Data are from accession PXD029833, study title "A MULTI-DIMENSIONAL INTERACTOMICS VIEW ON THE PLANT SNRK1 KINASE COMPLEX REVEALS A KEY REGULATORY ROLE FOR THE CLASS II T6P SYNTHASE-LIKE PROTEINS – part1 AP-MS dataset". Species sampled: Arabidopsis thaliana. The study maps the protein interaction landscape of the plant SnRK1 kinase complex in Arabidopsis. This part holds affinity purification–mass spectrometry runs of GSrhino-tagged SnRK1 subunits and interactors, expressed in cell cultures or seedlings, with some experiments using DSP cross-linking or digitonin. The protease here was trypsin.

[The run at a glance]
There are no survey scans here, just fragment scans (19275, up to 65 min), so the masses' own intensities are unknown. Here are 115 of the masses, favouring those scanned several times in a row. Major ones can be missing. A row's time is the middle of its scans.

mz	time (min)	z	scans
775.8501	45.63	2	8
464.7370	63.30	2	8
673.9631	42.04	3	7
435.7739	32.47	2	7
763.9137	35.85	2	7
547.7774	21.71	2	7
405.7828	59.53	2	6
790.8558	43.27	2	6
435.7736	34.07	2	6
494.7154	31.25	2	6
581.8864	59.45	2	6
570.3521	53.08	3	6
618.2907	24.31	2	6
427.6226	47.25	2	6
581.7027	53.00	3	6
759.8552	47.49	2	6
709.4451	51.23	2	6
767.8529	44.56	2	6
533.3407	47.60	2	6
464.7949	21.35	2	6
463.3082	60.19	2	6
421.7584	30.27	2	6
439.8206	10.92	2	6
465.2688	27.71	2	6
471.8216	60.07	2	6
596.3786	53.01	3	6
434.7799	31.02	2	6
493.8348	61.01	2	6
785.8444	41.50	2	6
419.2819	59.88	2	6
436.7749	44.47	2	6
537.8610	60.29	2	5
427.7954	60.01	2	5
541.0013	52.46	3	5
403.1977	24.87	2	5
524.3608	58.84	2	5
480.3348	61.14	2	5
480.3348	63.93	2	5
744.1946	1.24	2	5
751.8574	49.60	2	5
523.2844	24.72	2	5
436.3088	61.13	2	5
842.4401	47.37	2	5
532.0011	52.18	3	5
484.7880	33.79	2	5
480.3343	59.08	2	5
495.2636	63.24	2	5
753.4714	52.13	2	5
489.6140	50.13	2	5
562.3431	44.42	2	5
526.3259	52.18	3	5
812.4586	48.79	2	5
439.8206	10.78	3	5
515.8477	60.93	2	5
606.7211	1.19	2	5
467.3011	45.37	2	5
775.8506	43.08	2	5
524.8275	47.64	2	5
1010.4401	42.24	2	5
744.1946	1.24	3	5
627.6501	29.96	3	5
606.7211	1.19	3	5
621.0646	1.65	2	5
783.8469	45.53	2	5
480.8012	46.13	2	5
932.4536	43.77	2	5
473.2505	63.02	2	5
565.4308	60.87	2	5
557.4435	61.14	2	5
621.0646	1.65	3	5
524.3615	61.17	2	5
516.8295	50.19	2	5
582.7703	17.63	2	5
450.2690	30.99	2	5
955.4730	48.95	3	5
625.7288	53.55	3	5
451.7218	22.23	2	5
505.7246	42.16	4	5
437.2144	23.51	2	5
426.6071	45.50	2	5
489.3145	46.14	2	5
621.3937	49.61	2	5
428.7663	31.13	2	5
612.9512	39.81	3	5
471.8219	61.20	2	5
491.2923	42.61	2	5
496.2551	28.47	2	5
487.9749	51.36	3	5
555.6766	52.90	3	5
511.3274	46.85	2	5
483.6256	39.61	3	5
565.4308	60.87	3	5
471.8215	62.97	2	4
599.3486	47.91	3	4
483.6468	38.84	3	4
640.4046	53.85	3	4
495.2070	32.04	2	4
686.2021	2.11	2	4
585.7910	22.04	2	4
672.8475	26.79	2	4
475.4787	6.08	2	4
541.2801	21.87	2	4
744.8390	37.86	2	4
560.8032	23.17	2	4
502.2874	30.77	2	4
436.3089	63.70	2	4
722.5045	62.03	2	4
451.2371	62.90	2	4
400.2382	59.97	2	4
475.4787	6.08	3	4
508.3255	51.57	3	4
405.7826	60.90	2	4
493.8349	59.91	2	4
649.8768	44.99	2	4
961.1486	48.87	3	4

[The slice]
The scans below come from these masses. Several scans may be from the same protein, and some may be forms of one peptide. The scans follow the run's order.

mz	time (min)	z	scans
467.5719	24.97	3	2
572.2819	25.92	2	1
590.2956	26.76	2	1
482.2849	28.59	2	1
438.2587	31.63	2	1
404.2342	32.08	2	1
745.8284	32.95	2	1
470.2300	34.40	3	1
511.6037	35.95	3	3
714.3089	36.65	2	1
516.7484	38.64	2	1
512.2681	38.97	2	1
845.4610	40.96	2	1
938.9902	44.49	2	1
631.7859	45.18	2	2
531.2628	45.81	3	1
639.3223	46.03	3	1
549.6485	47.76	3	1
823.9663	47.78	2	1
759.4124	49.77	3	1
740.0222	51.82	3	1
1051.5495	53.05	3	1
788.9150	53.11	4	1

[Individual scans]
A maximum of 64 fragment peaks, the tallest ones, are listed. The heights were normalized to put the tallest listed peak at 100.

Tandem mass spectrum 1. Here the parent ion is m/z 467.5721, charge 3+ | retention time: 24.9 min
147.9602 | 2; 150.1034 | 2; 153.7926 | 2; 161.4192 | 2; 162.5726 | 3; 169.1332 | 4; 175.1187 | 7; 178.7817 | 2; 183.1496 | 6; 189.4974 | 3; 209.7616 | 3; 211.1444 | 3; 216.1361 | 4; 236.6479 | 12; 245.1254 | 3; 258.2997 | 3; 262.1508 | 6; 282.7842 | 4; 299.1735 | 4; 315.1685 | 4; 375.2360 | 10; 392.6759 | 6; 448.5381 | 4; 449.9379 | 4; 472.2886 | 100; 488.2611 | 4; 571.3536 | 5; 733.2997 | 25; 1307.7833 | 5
Putative IDs:
#1 SKDETDGPVPLSR - confident, 99%
From: Uncharacterized protein (AN1_LOCUS16360, A0A654FJB8)
Identified fragments:
175.1187: y1
262.1508: y2
375.2360: y3
472.2886: y4
236.6479: y4++
571.3536: y5
216.1361: b2
733.2997: b7
245.1254: y2-NH3
183.1496: internal-PL-CO
211.1444: internal-PL

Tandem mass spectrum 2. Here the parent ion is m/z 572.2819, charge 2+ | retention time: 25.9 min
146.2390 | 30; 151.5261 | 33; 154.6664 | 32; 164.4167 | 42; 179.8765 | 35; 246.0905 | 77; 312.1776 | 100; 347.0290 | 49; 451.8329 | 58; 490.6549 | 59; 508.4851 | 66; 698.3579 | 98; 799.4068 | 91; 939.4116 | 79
Putative IDs:
#1 MNVTLSADHR - fairly confident, 90%
From: Dihydrolipoyllysine-residue acetyltransferase component 1 of pyruvate dehydrogenase complex, mitochondrial (LTA3, Q0WQF7)
Identified fragments:
312.1776: y2
698.3579: y6
799.4068: y7
246.0905: b2

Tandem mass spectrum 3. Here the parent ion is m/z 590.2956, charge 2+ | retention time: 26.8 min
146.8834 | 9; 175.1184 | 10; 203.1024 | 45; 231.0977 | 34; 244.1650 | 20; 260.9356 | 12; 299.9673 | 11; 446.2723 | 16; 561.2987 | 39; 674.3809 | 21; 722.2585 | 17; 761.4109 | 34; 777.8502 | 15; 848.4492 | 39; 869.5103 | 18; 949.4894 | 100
Putative IDs:
#1 TETSSIDASIR - confident, 99%
From: Protein Brevis radix-like 4 (BRXL4, Q8GZ92)
Identified fragments:
175.1184: y1
446.2723: y4
561.2987: y5
674.3809: y6
761.4109: y7
848.4492: y8
949.4894: y9
231.0977: b2
203.1024: a2

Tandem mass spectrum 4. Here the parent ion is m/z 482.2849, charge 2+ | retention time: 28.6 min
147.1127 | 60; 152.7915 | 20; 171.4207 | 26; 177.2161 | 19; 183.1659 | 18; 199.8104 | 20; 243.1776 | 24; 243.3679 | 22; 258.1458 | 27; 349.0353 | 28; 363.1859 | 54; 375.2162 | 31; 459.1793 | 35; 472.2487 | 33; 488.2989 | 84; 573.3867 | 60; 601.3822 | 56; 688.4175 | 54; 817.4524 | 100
Putative IDs:
#1 RAFILSEK - confident, 98%
From: hypothetical protein (At3g51010, A0A654FGM2)
Identified fragments:
147.1127: y1
363.1859: y3
375.2162: b3
488.2989: b4
601.3822: b5
688.4175: b6
817.4524: b7
258.1458: y2-H2O
573.3867: a5

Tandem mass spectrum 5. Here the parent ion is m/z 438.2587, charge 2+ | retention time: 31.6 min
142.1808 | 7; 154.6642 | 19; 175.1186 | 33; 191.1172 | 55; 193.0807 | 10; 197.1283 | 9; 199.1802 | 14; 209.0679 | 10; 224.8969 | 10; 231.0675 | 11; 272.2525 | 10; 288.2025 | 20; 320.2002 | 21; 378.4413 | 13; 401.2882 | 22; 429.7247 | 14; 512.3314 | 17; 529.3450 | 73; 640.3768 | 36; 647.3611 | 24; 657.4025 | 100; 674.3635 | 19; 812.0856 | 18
Putative IDs:
#1 AFQQIIR - confident, 99%
From: GTP-binding protein At2g22870 (EMB2001, O81004)
Identified fragments:
175.1186: y1
288.2025: y2
401.2882: y3
529.3450: y4
657.4025: y5
640.3768: y5-NH3
191.1172: a2

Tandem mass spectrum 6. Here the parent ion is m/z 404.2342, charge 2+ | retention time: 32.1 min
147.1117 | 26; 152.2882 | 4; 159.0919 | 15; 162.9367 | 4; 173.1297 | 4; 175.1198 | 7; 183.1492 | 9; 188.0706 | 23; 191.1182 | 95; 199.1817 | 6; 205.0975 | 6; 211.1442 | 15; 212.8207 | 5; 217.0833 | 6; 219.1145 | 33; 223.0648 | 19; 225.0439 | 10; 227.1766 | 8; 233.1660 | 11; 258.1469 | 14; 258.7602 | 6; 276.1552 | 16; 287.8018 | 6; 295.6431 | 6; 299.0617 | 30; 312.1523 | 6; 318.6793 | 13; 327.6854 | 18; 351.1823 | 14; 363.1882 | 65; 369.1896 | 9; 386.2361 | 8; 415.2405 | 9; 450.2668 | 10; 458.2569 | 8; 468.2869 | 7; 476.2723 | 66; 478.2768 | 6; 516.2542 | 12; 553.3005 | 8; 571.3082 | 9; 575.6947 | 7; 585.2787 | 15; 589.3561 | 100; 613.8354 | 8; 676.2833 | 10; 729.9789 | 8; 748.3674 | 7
Compared with scan 4, this peptide measures about 156.10 Da lighter. Shared peaks include scan 4's y1 and y3. Moved by the same mass: scan 4's b3 to 219.1145 (b2 here).
Putative IDs:
#1 AFILSEK - fairly confident, 95%
From: hypothetical protein (At3g51010, A0A654FGM2)
Identified fragments:
147.1117: y1
276.1552: y2
363.1882: y3
476.2723: y4
589.3561: y5
219.1145: b2
258.1469: y2-H2O
458.2569: y4-H2O
191.1182: a2
199.1817: internal-IL-CO
217.0833: internal-SE
227.1766: internal-IL

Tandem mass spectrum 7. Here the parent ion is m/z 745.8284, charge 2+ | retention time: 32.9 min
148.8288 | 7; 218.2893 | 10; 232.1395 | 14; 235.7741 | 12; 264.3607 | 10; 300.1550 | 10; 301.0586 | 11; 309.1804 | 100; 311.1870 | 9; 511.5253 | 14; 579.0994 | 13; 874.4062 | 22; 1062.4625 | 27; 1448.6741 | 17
Putative IDs:
#1 DAIEGMNGQDLDGR - fairly confident, 90%
From: Glycine-rich RNA-binding protein 7 (RBG7, Q03250)
Identified fragments:
232.1395: y2
874.4062: y8
1062.4625: y10
300.1550: b3

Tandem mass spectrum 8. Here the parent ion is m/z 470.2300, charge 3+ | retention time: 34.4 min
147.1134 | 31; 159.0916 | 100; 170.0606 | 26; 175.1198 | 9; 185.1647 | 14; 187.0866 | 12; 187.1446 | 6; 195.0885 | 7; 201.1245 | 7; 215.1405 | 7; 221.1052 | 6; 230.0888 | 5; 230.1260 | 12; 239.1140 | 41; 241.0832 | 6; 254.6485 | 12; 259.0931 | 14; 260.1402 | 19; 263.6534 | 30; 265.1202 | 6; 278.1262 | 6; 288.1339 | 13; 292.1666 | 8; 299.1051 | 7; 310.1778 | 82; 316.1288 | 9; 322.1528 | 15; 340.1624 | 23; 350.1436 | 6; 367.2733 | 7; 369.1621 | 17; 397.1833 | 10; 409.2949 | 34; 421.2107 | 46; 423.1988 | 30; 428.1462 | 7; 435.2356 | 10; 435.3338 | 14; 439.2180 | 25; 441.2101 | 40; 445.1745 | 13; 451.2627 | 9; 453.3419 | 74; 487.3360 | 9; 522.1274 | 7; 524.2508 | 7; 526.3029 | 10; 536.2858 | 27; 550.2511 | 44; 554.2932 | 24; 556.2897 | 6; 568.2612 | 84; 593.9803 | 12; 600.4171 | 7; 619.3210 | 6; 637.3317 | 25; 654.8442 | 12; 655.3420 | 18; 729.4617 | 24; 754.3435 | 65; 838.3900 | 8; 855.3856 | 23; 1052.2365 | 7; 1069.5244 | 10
Putative IDs:
#1 TTHTITWEEYK - fairly confident, 90%
#2 TTHTLTWEEYK - doubtful, 10%
From: Uncharacterized protein (AN1_LOCUS16360, A0A654FJB8)
Identified fragments (top candidate):
147.1134: y1
310.1778: y2
439.2180: y3
568.2612: y4
754.3435: y5
855.3856: y6
1069.5244: y8
340.1624: b3
441.2101: b4
221.1052: b4++
554.2932: b5
655.3420: b6
421.2107: b7++
550.2511: b9++
292.1666: y2-H2O
369.1621: y5-NH3++
322.1528: b3-H2O
423.1988: b4-H2O
536.2858: b5-H2O
637.3317: b6-H2O
526.3029: a5
187.1446: internal-TI-CO
215.1405: internal-TI
239.1140: internal-TH
241.0832: internal-EE-H2O
259.0931: internal-EE
260.1402: internal-TW-CO
288.1339: internal-TW
316.1288: internal-WE
445.1745: internal-WEE
159.0916: imm(W)

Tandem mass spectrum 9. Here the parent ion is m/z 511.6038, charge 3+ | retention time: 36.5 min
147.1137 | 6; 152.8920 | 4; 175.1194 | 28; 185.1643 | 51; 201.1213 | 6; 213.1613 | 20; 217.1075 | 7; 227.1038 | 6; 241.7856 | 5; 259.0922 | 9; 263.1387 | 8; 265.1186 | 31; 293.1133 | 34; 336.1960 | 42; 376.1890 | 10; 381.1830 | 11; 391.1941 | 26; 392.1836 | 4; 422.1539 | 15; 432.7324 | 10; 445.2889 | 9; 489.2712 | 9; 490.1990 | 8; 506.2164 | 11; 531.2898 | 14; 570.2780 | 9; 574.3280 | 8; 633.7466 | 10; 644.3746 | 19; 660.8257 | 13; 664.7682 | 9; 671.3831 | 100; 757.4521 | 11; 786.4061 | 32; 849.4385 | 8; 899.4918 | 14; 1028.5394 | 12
Putative IDs:
#1 LVYEELDPEAAKR - confident, 99%
From: Uncharacterized protein (Q9FMN9)
Identified fragments:
175.1194: y1
445.2889: y4
574.3280: y5
671.3831: y6
336.1960: y6++
786.4061: y7
899.4918: y8
1028.5394: y9
660.8257: y11++
213.1613: b2
185.1643: a2
227.1038: internal-PE
259.0922: internal-EE
263.1387: internal-VY
265.1186: internal-YE-CO
293.1133: internal-YE
392.1836: internal-VYE
422.1539: internal-YEE

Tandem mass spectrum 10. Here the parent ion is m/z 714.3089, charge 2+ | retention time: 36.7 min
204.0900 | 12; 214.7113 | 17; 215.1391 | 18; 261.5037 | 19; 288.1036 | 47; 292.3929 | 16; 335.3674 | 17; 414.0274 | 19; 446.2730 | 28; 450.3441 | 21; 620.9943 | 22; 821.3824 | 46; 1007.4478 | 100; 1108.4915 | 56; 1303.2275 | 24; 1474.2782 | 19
Putative IDs:
#1 DGFTGEDMEITGR - fairly confident, 90%
From: Myb-like domain-containing protein (AN1_LOCUS24277, A0A5S9Y9S8)
Identified fragments:
446.2730: y4
821.3824: y7
1007.4478: y9
1108.4915: y10
215.1391: internal-IT

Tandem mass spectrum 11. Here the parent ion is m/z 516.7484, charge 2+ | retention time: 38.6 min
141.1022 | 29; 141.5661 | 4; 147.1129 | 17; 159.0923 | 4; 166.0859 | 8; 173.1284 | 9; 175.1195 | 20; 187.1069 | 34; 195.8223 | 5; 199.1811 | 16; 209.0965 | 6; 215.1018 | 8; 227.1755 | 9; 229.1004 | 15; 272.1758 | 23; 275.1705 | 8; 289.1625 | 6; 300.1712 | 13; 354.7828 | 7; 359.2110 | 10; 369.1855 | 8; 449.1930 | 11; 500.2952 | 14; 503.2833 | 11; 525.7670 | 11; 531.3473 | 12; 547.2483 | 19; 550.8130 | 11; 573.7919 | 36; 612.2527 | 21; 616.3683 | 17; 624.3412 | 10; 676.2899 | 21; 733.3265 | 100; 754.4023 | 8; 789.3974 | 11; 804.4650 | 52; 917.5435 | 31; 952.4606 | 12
Putative IDs:
#1 LWWEENR - fairly confident, 85%
From: Protein Brevis radix-like 4 (BRXL4, Q8GZ92)
Identified fragments:
175.1195: y1
289.1625: y2
547.2483: y4
733.3265: y5
300.1712: b2
272.1758: a2
159.0923: imm(W)

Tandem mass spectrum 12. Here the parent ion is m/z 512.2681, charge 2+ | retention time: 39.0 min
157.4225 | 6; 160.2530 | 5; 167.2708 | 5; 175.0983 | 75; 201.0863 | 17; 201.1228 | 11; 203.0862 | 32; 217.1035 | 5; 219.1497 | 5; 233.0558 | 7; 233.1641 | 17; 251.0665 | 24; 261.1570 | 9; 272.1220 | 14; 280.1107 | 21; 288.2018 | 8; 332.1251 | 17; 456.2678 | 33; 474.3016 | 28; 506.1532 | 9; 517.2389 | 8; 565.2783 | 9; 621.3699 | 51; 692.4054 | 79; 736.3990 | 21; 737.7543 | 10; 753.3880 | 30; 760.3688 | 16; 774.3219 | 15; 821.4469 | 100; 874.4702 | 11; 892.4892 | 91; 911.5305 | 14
Putative IDs:
#1 MAEAFSVLR - confident, 99%
From: RNA ligase/cyclic nucleotide phosphodiesterase family protein (At5g40190, A0A654G6I9)
Identified fragments:
288.2018: y2
474.3016: y4
621.3699: y5
692.4054: y6
821.4469: y7
892.4892: y8
203.0862: b2
332.1251: b3
874.4702: y8-H2O
201.0863: internal-AE
272.1220: internal-AEA

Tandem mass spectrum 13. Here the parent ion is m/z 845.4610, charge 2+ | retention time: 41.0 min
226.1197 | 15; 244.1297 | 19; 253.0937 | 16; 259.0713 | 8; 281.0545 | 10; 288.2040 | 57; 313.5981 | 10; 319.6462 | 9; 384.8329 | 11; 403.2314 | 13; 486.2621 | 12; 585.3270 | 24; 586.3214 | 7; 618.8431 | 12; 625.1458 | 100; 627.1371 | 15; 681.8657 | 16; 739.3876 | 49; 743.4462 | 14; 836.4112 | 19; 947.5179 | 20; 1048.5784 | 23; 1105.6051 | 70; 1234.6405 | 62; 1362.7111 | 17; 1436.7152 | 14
Putative IDs:
#1 VLDKEGTGFVAVADLR - confident, 99%
From: Probable calcium-binding protein CML13 (CML13, Q94AZ4) (or a close relative)
Identified fragments:
288.2040: y2
403.2314: y3
743.4462: y7
947.5179: y9
1048.5784: y10
1105.6051: y11
1234.6405: y12
681.8657: y13++
739.3876: y14++
585.3270: b5
244.1297: internal-DK

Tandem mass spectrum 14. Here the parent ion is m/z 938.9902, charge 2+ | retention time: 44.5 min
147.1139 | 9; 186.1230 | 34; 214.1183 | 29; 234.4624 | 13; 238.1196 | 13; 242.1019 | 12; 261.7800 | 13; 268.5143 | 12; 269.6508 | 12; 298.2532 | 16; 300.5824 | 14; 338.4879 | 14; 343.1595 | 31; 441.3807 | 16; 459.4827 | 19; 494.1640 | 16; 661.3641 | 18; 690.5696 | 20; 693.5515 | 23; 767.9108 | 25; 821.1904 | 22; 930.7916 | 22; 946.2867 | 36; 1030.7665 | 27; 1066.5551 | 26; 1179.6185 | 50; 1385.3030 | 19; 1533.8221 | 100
Putative IDs:
#1 NVEPGTVIYLEGNLETK via the M+1 peak - fairly confident, 90%
From: hypothetical protein (At3g18580, A0A384L859)
Identified fragments:
147.1139: y1
661.3641: y6
1066.5551: y9
1179.6185: y10
1533.8221: y14
214.1183: b2
343.1595: b3
186.1230: a2

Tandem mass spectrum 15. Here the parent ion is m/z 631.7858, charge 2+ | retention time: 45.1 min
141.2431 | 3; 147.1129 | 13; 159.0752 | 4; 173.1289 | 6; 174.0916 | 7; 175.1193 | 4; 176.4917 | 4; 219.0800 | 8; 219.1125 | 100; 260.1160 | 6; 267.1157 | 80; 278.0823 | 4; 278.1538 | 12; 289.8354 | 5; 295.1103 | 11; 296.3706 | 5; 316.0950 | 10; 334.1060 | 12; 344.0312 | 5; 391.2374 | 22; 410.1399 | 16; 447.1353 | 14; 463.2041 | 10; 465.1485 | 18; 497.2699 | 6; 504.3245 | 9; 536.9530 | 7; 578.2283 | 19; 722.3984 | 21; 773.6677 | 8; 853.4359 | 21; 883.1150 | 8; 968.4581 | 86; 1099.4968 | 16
Putative IDs:
#1 YMDMSMIIMK - confident, 99%
From: Mitochondrial import inner membrane translocase subunit TIM8 (TIM8, Q9XGY4)
Identified fragments:
147.1129: y1
278.1538: y2
391.2374: y3
504.3245: y4
722.3984: y6
853.4359: y7
968.4581: y8
1099.4968: y9
295.1103: b2
410.1399: b3
267.1157: a2
219.0800: internal-MS
316.0950: internal-DMS-H2O
334.1060: internal-DMS
463.2041: internal-MSMI
465.1485: internal-MDMS

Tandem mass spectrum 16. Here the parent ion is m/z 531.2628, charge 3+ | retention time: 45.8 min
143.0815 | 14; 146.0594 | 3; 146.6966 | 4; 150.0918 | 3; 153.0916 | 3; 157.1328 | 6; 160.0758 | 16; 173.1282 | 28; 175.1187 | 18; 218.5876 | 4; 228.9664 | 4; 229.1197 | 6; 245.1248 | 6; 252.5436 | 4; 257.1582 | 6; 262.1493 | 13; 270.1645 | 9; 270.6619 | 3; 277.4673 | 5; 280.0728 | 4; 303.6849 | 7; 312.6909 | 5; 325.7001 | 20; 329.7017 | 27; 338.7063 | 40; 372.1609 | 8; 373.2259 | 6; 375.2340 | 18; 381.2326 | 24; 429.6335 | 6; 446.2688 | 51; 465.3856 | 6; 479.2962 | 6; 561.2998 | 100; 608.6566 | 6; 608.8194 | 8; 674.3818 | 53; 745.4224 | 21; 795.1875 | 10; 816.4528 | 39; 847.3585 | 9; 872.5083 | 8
Putative IDs:
#1 AAASSQMEAAIDALSR - confident, 99%
From: Ribosome-recycling factor, chloroplastic (F28J7.13, Q9SGJ1)
Identified fragments:
175.1187: y1
262.1493: y2
375.2340: y3
446.2688: y4
561.2998: y5
674.3818: y6
745.4224: y7
816.4528: y8
143.0815: b2
847.3585: b9
245.1248: y2-NH3
229.1197: internal-ID

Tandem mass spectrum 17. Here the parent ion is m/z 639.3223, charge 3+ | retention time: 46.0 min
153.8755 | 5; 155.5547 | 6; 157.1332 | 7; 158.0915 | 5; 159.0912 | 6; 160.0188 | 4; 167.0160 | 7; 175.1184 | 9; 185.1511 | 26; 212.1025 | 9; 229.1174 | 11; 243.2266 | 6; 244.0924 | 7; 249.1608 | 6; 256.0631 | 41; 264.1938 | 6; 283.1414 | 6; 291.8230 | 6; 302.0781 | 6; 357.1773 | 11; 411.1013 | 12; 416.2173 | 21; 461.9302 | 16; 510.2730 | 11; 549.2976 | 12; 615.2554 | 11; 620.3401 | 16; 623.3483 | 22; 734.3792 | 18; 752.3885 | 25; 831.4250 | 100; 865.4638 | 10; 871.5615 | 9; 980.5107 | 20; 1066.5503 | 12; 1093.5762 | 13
Putative IDs:
#1 GEGMQLDQLIPNASLSSR - fairly confident, 90%
From: Probable mediator of RNA polymerase II transcription subunit 19b (MED19B, Q6NQD9)
Identified fragments:
175.1184: y1
549.2976: y5
620.3401: y6
734.3792: y7
831.4250: y8
416.2173: y8++
244.0924: b3
158.0915: y1-NH3
283.1414: internal-PNA
357.1773: internal-QLD

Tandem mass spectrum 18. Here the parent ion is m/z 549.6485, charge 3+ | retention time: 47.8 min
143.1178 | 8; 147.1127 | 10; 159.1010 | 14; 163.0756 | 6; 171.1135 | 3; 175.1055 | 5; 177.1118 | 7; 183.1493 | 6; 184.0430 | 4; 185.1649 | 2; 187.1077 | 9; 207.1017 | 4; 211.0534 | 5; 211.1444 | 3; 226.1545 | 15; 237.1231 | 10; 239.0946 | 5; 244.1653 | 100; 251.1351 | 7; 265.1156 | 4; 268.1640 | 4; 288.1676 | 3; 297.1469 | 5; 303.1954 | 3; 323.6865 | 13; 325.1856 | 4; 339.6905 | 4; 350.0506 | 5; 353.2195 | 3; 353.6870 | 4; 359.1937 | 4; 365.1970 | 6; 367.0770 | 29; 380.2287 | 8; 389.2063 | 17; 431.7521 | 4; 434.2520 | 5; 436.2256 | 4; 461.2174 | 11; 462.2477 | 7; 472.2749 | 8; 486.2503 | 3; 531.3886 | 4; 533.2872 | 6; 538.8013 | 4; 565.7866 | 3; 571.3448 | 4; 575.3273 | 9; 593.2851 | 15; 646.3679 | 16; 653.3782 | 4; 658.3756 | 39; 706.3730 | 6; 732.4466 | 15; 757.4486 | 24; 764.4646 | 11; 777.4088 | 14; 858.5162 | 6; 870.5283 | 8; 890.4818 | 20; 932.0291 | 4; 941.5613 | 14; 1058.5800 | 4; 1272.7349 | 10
Putative IDs:
#1 MPLNHLALVSVLDPK - confident, 99%
From: Ribosome-recycling factor, chloroplastic (F28J7.13, Q9SGJ1)
Identified fragments:
147.1127: y1
244.1653: y2
359.1937: y3
472.2749: y4
571.3448: y5
658.3756: y6
757.4486: y7
870.5283: y8
941.5613: y9
653.3782: y12++
593.2851: b5
297.1469: b5++
706.3730: b6
353.6870: b6++
777.4088: b7
389.2063: b7++
890.4818: b8
538.8013: b10++
226.1545: y2-H2O
1058.5800: b10-H2O
183.1493: internal-PL-CO
187.1077: internal-VS
211.1444: internal-PL
325.1856: internal-PLN
462.2477: internal-PLNH
575.3273: internal-PLNHL
646.3679: internal-PLNHLA

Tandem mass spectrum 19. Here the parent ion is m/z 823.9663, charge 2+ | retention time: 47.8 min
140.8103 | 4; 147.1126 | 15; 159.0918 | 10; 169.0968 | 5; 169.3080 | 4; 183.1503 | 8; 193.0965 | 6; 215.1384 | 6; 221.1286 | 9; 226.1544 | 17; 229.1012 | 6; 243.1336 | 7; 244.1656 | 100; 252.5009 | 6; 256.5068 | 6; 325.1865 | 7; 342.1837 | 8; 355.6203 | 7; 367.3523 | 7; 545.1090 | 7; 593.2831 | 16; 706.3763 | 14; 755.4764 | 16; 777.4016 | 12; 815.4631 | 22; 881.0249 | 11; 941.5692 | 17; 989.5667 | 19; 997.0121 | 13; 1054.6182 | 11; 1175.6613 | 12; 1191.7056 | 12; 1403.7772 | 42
Same neutral mass as scan 18, at another charge and at about the same time. The peaks in common include scan 18's b5, b6, b7, y1, y2 and y9.
Putative IDs:
#1 MPLNHLALVSVLDPK - confident, 99%
From: Ribosome-recycling factor, chloroplastic (F28J7.13, Q9SGJ1)
Identified fragments:
147.1126: y1
244.1656: y2
941.5692: y9
1191.7056: y11
229.1012: b2
342.1837: b3
593.2831: b5
706.3763: b6
777.4016: b7
989.5667: b9
1175.6613: b11
1403.7772: b13
226.1544: y2-H2O
815.4631: precursor-NH3++
325.1865: internal-PLN

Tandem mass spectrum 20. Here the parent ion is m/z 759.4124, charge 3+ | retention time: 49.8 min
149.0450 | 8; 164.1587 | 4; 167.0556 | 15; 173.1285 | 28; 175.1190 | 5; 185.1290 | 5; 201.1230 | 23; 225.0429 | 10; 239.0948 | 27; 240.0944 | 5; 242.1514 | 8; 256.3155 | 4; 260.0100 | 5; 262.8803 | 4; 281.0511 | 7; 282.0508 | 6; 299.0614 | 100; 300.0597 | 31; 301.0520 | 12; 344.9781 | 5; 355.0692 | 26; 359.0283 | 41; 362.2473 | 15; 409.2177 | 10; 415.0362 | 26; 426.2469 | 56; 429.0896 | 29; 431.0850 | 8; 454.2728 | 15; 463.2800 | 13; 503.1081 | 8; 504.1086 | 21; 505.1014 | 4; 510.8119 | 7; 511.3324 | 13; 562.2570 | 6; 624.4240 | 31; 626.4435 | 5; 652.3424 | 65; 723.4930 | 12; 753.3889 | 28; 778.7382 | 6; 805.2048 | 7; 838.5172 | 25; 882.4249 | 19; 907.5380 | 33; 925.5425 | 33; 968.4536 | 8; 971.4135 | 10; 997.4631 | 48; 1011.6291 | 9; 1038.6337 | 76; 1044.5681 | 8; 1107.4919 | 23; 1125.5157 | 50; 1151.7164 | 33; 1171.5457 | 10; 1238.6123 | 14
Putative IDs:
#1 RIGLAIVDSLIQDETPEPGPR - confident, 99%
From: FCS-Like Zinc finger 8 (FLZ8, Q8L471)
Identified fragments:
175.1190: y1
426.2469: y4
652.3424: y6
753.3889: y7
882.4249: y8
997.4631: y9
1125.5157: y10
1238.6123: y11
511.3324: b5
624.4240: b6
723.4930: b7
362.2473: b7++
838.5172: b8
925.5425: b9
463.2800: b9++
1038.6337: b10
1151.7164: b11
409.2177: y4-NH3
1107.4919: y10-H2O
907.5380: b9-H2O
454.2728: b9-H2O++
510.8119: b10-H2O++
173.1285: internal-SL-CO
185.1290: internal-LA
201.1230: internal-SL
242.1514: internal-IQ

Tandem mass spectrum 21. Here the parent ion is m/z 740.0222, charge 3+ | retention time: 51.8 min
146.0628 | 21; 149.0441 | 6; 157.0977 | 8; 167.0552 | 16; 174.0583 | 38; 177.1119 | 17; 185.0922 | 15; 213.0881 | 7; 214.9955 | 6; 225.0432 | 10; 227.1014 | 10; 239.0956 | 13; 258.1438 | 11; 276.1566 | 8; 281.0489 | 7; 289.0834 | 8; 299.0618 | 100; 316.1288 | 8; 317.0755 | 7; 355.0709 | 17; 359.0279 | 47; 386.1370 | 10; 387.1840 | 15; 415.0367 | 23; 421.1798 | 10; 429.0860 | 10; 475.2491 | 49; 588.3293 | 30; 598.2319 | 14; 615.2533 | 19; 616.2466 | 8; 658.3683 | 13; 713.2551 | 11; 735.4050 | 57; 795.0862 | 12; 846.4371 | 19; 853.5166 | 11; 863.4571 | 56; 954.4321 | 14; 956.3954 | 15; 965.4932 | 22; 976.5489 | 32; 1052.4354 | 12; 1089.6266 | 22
Putative IDs:
#1 (+42.01)-MDPSMANNPELLQFLAQEK - confident, 99%
From: Mitochondrial import inner membrane translocase subunit TIM8 (TIM8, Q9XGY4)
Identified fragments:
276.1566: y2
475.2491: y4
588.3293: y5
735.4050: y6
863.4571: y7
976.5489: y8
1089.6266: y9
658.3683: y11++
965.4932: y17++
174.0583: b1
289.0834: b2
386.1370: b3
258.1438: y2-H2O
387.1840: y3-NH3
846.4371: y7-NH3
146.0628: a1
157.0977: internal-PS-CO
185.0922: internal-PS
213.0881: internal-DP
227.1014: internal-PE
615.2533: internal-PSMANN

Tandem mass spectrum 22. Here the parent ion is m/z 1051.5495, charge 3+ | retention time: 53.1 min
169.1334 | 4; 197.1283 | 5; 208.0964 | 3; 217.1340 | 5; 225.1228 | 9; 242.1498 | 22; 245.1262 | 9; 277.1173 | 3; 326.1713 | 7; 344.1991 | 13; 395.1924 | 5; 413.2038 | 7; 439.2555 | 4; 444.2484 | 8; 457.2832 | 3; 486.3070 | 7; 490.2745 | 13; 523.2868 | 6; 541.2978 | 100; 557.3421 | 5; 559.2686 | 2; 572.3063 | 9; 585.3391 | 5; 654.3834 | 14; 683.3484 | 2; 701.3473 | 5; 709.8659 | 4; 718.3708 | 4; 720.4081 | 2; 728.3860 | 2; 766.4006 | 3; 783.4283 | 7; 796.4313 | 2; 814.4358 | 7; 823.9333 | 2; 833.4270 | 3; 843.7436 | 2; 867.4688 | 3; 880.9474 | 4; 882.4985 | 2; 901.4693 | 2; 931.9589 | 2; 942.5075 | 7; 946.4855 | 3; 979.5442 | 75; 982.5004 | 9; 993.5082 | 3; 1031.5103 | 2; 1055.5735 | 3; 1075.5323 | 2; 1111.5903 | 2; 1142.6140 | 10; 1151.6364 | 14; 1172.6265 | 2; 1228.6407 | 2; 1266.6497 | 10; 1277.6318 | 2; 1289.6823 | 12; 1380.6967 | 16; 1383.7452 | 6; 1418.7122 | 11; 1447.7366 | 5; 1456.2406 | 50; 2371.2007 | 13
Putative IDs:
#1 IQPFVLDELKEAFELNDTAPVELPPAEK - confident, 99%
From: Probable mediator of RNA polymerase II transcription subunit 19b (MED19B, Q6NQD9)
Identified fragments:
444.2484: y4
541.2978: y5
654.3834: y6
783.4283: y7
882.4985: y8
979.5442: y9
490.2745: y9++
1151.6364: y11
1266.6497: y12
1380.6967: y13
1456.2406: y26++
242.1498: b2
585.3391: b5
942.5075: b8
1055.5735: b9
1383.7452: b12
523.2868: y5-H2O
766.4006: y7-NH3
1447.7366: y26-NH3++
225.1228: b2-NH3
796.4313: b7-NH3
557.3421: a5
169.1334: internal-PV-CO
197.1283: internal-PV
217.1340: internal-PF-CO
245.1262: internal-PF
277.1173: internal-FE
326.1713: internal-PVE
344.1991: internal-PFV
395.1924: internal-PPAE
439.2555: internal-PVEL
457.2832: internal-PFVL
572.3063: internal-PFVLD
701.3473: internal-PFVLDE

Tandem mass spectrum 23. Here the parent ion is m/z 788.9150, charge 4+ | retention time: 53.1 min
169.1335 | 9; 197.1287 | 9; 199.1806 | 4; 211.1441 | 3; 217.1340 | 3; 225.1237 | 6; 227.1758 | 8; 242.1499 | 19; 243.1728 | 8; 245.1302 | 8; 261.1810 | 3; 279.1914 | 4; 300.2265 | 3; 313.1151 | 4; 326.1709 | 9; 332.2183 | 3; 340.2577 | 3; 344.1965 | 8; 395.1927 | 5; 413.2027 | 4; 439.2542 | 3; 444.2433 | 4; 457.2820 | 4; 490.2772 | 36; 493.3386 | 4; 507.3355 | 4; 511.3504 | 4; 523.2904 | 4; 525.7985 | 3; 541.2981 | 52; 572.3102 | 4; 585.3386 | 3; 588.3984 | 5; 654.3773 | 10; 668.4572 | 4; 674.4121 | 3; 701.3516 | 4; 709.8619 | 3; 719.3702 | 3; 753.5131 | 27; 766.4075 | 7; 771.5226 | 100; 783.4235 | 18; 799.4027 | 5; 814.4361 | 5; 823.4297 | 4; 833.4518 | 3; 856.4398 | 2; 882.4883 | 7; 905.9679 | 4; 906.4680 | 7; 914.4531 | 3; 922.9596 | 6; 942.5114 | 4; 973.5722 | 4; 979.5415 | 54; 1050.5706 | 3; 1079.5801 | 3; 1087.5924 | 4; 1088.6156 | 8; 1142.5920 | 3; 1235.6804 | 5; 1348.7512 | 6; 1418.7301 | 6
Same neutral mass as scan 22, in a different charge state and at about the same time. The peaks in common include that scan's b5, y4, y5, y6, y7, y8, y9 and y9++.
Putative IDs:
#1 IQPFVLDELKEAFELNDTAPVELPPAEK - fairly confident, 90%
From: Probable mediator of RNA polymerase II transcription subunit 19b (MED19B, Q6NQD9)
Identified fragments:
444.2433: y4
541.2981: y5
654.3773: y6
783.4235: y7
882.4883: y8
979.5415: y9
490.2772: y9++
1050.5706: y10
525.7985: y10++
242.1499: b2
585.3386: b5
523.2904: y5-H2O
766.4075: y7-NH3
225.1237: b2-NH3
326.1709: internal-PVE
344.1965: internal-PFV
395.1927: internal-PPAE
439.2542: internal-PVEL
457.2820: internal-PFVL
572.3102: internal-PFVLD
701.3516: internal-PFVLDE

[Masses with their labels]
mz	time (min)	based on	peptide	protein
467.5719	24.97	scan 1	SKDETDGPVPLSR	Uncharacterized protein (A0A654FJB8)
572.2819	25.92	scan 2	MNVTLSADHR	LTA3
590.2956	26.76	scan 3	TETSSIDASIR	BRXL4
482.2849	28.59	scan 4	RAFILSEK	hypothetical protein (A0A654FGM2)
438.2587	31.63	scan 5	AFQQIIR	EMB2001
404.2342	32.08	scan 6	AFILSEK	hypothetical protein (A0A654FGM2)
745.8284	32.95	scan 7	DAIEGMNGQDLDGR	RBG7
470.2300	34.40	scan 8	TTHTITWEEYK	Uncharacterized protein (A0A654FJB8)
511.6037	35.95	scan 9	LVYEELDPEAAKR	Uncharacterized protein (Q9FMN9)
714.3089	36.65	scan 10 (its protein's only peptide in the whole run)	DGFTGEDMEITGR	Myb-like domain-containing protein (A0A5S9Y9S8) (rests on one peptide)
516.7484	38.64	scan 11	LWWEENR	BRXL4
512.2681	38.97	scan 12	MAEAFSVLR	RNA ligase/cyclic nucleotide phosphodiesterase family protein (A0A654G6I9)
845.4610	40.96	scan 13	VLDKEGTGFVAVADLR	CML13 (or a close relative)
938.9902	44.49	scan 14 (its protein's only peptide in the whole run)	NVEPGTVIYLEGNLETK via the M+1 peak	hypothetical protein (A0A384L859) (rests on one peptide)
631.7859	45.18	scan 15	YMDMSMIIMK	TIM8
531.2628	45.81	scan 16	AAASSQMEAAIDALSR	F28J7.13
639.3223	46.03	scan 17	GEGMQLDQLIPNASLSSR	MED19B
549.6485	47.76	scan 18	MPLNHLALVSVLDPK	F28J7.13
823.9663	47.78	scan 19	MPLNHLALVSVLDPK	F28J7.13
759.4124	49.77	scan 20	RIGLAIVDSLIQDETPEPGPR	FLZ8
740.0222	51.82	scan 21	(+42.01)-MDPSMANNPELLQFLAQEK	TIM8
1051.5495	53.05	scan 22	IQPFVLDELKEAFELNDTAPVELPPAEK	MED19B
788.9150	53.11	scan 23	IQPFVLDELKEAFELNDTAPVELPPAEK	MED19B

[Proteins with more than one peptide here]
- Scans 1 and 8: 2 peptides of Uncharacterized protein (AN1_LOCUS16360, A0A654FJB8). These scans cover residues 49-59 and 167-179 of its 186 residues.
- Scans 3 and 11: 2 peptides of Protein Brevis radix-like 4 (BRXL4, Q8GZ92). These scans cover residues 296-306 and 370-376 of its 384 residues.
- Scans 4 and 6: 2 peptides of hypothetical protein (At3g51010, A0A654FGM2). These scans cover residues 129-136 of its 188 residues.
- Scans 15 and 21: 2 peptides of Mitochondrial import inner membrane translocase subunit TIM8 (TIM8, Q9XGY4). These scans cover residues 1-19 and 63-72 of its 77 residues.
- Scans 16, 18 and 19: 2 peptides of Ribosome-recycling factor, chloroplastic (F28J7.13, Q9SGJ1). These scans cover residues 90-105 and 132-146 of its 284 residues.
- Scans 17, 22 and 23: 2 peptides of Probable mediator of RNA polymerase II transcription subunit 19b (MED19B, Q6NQD9). These scans cover residues 60-77 and 83-110 of its 207 residues.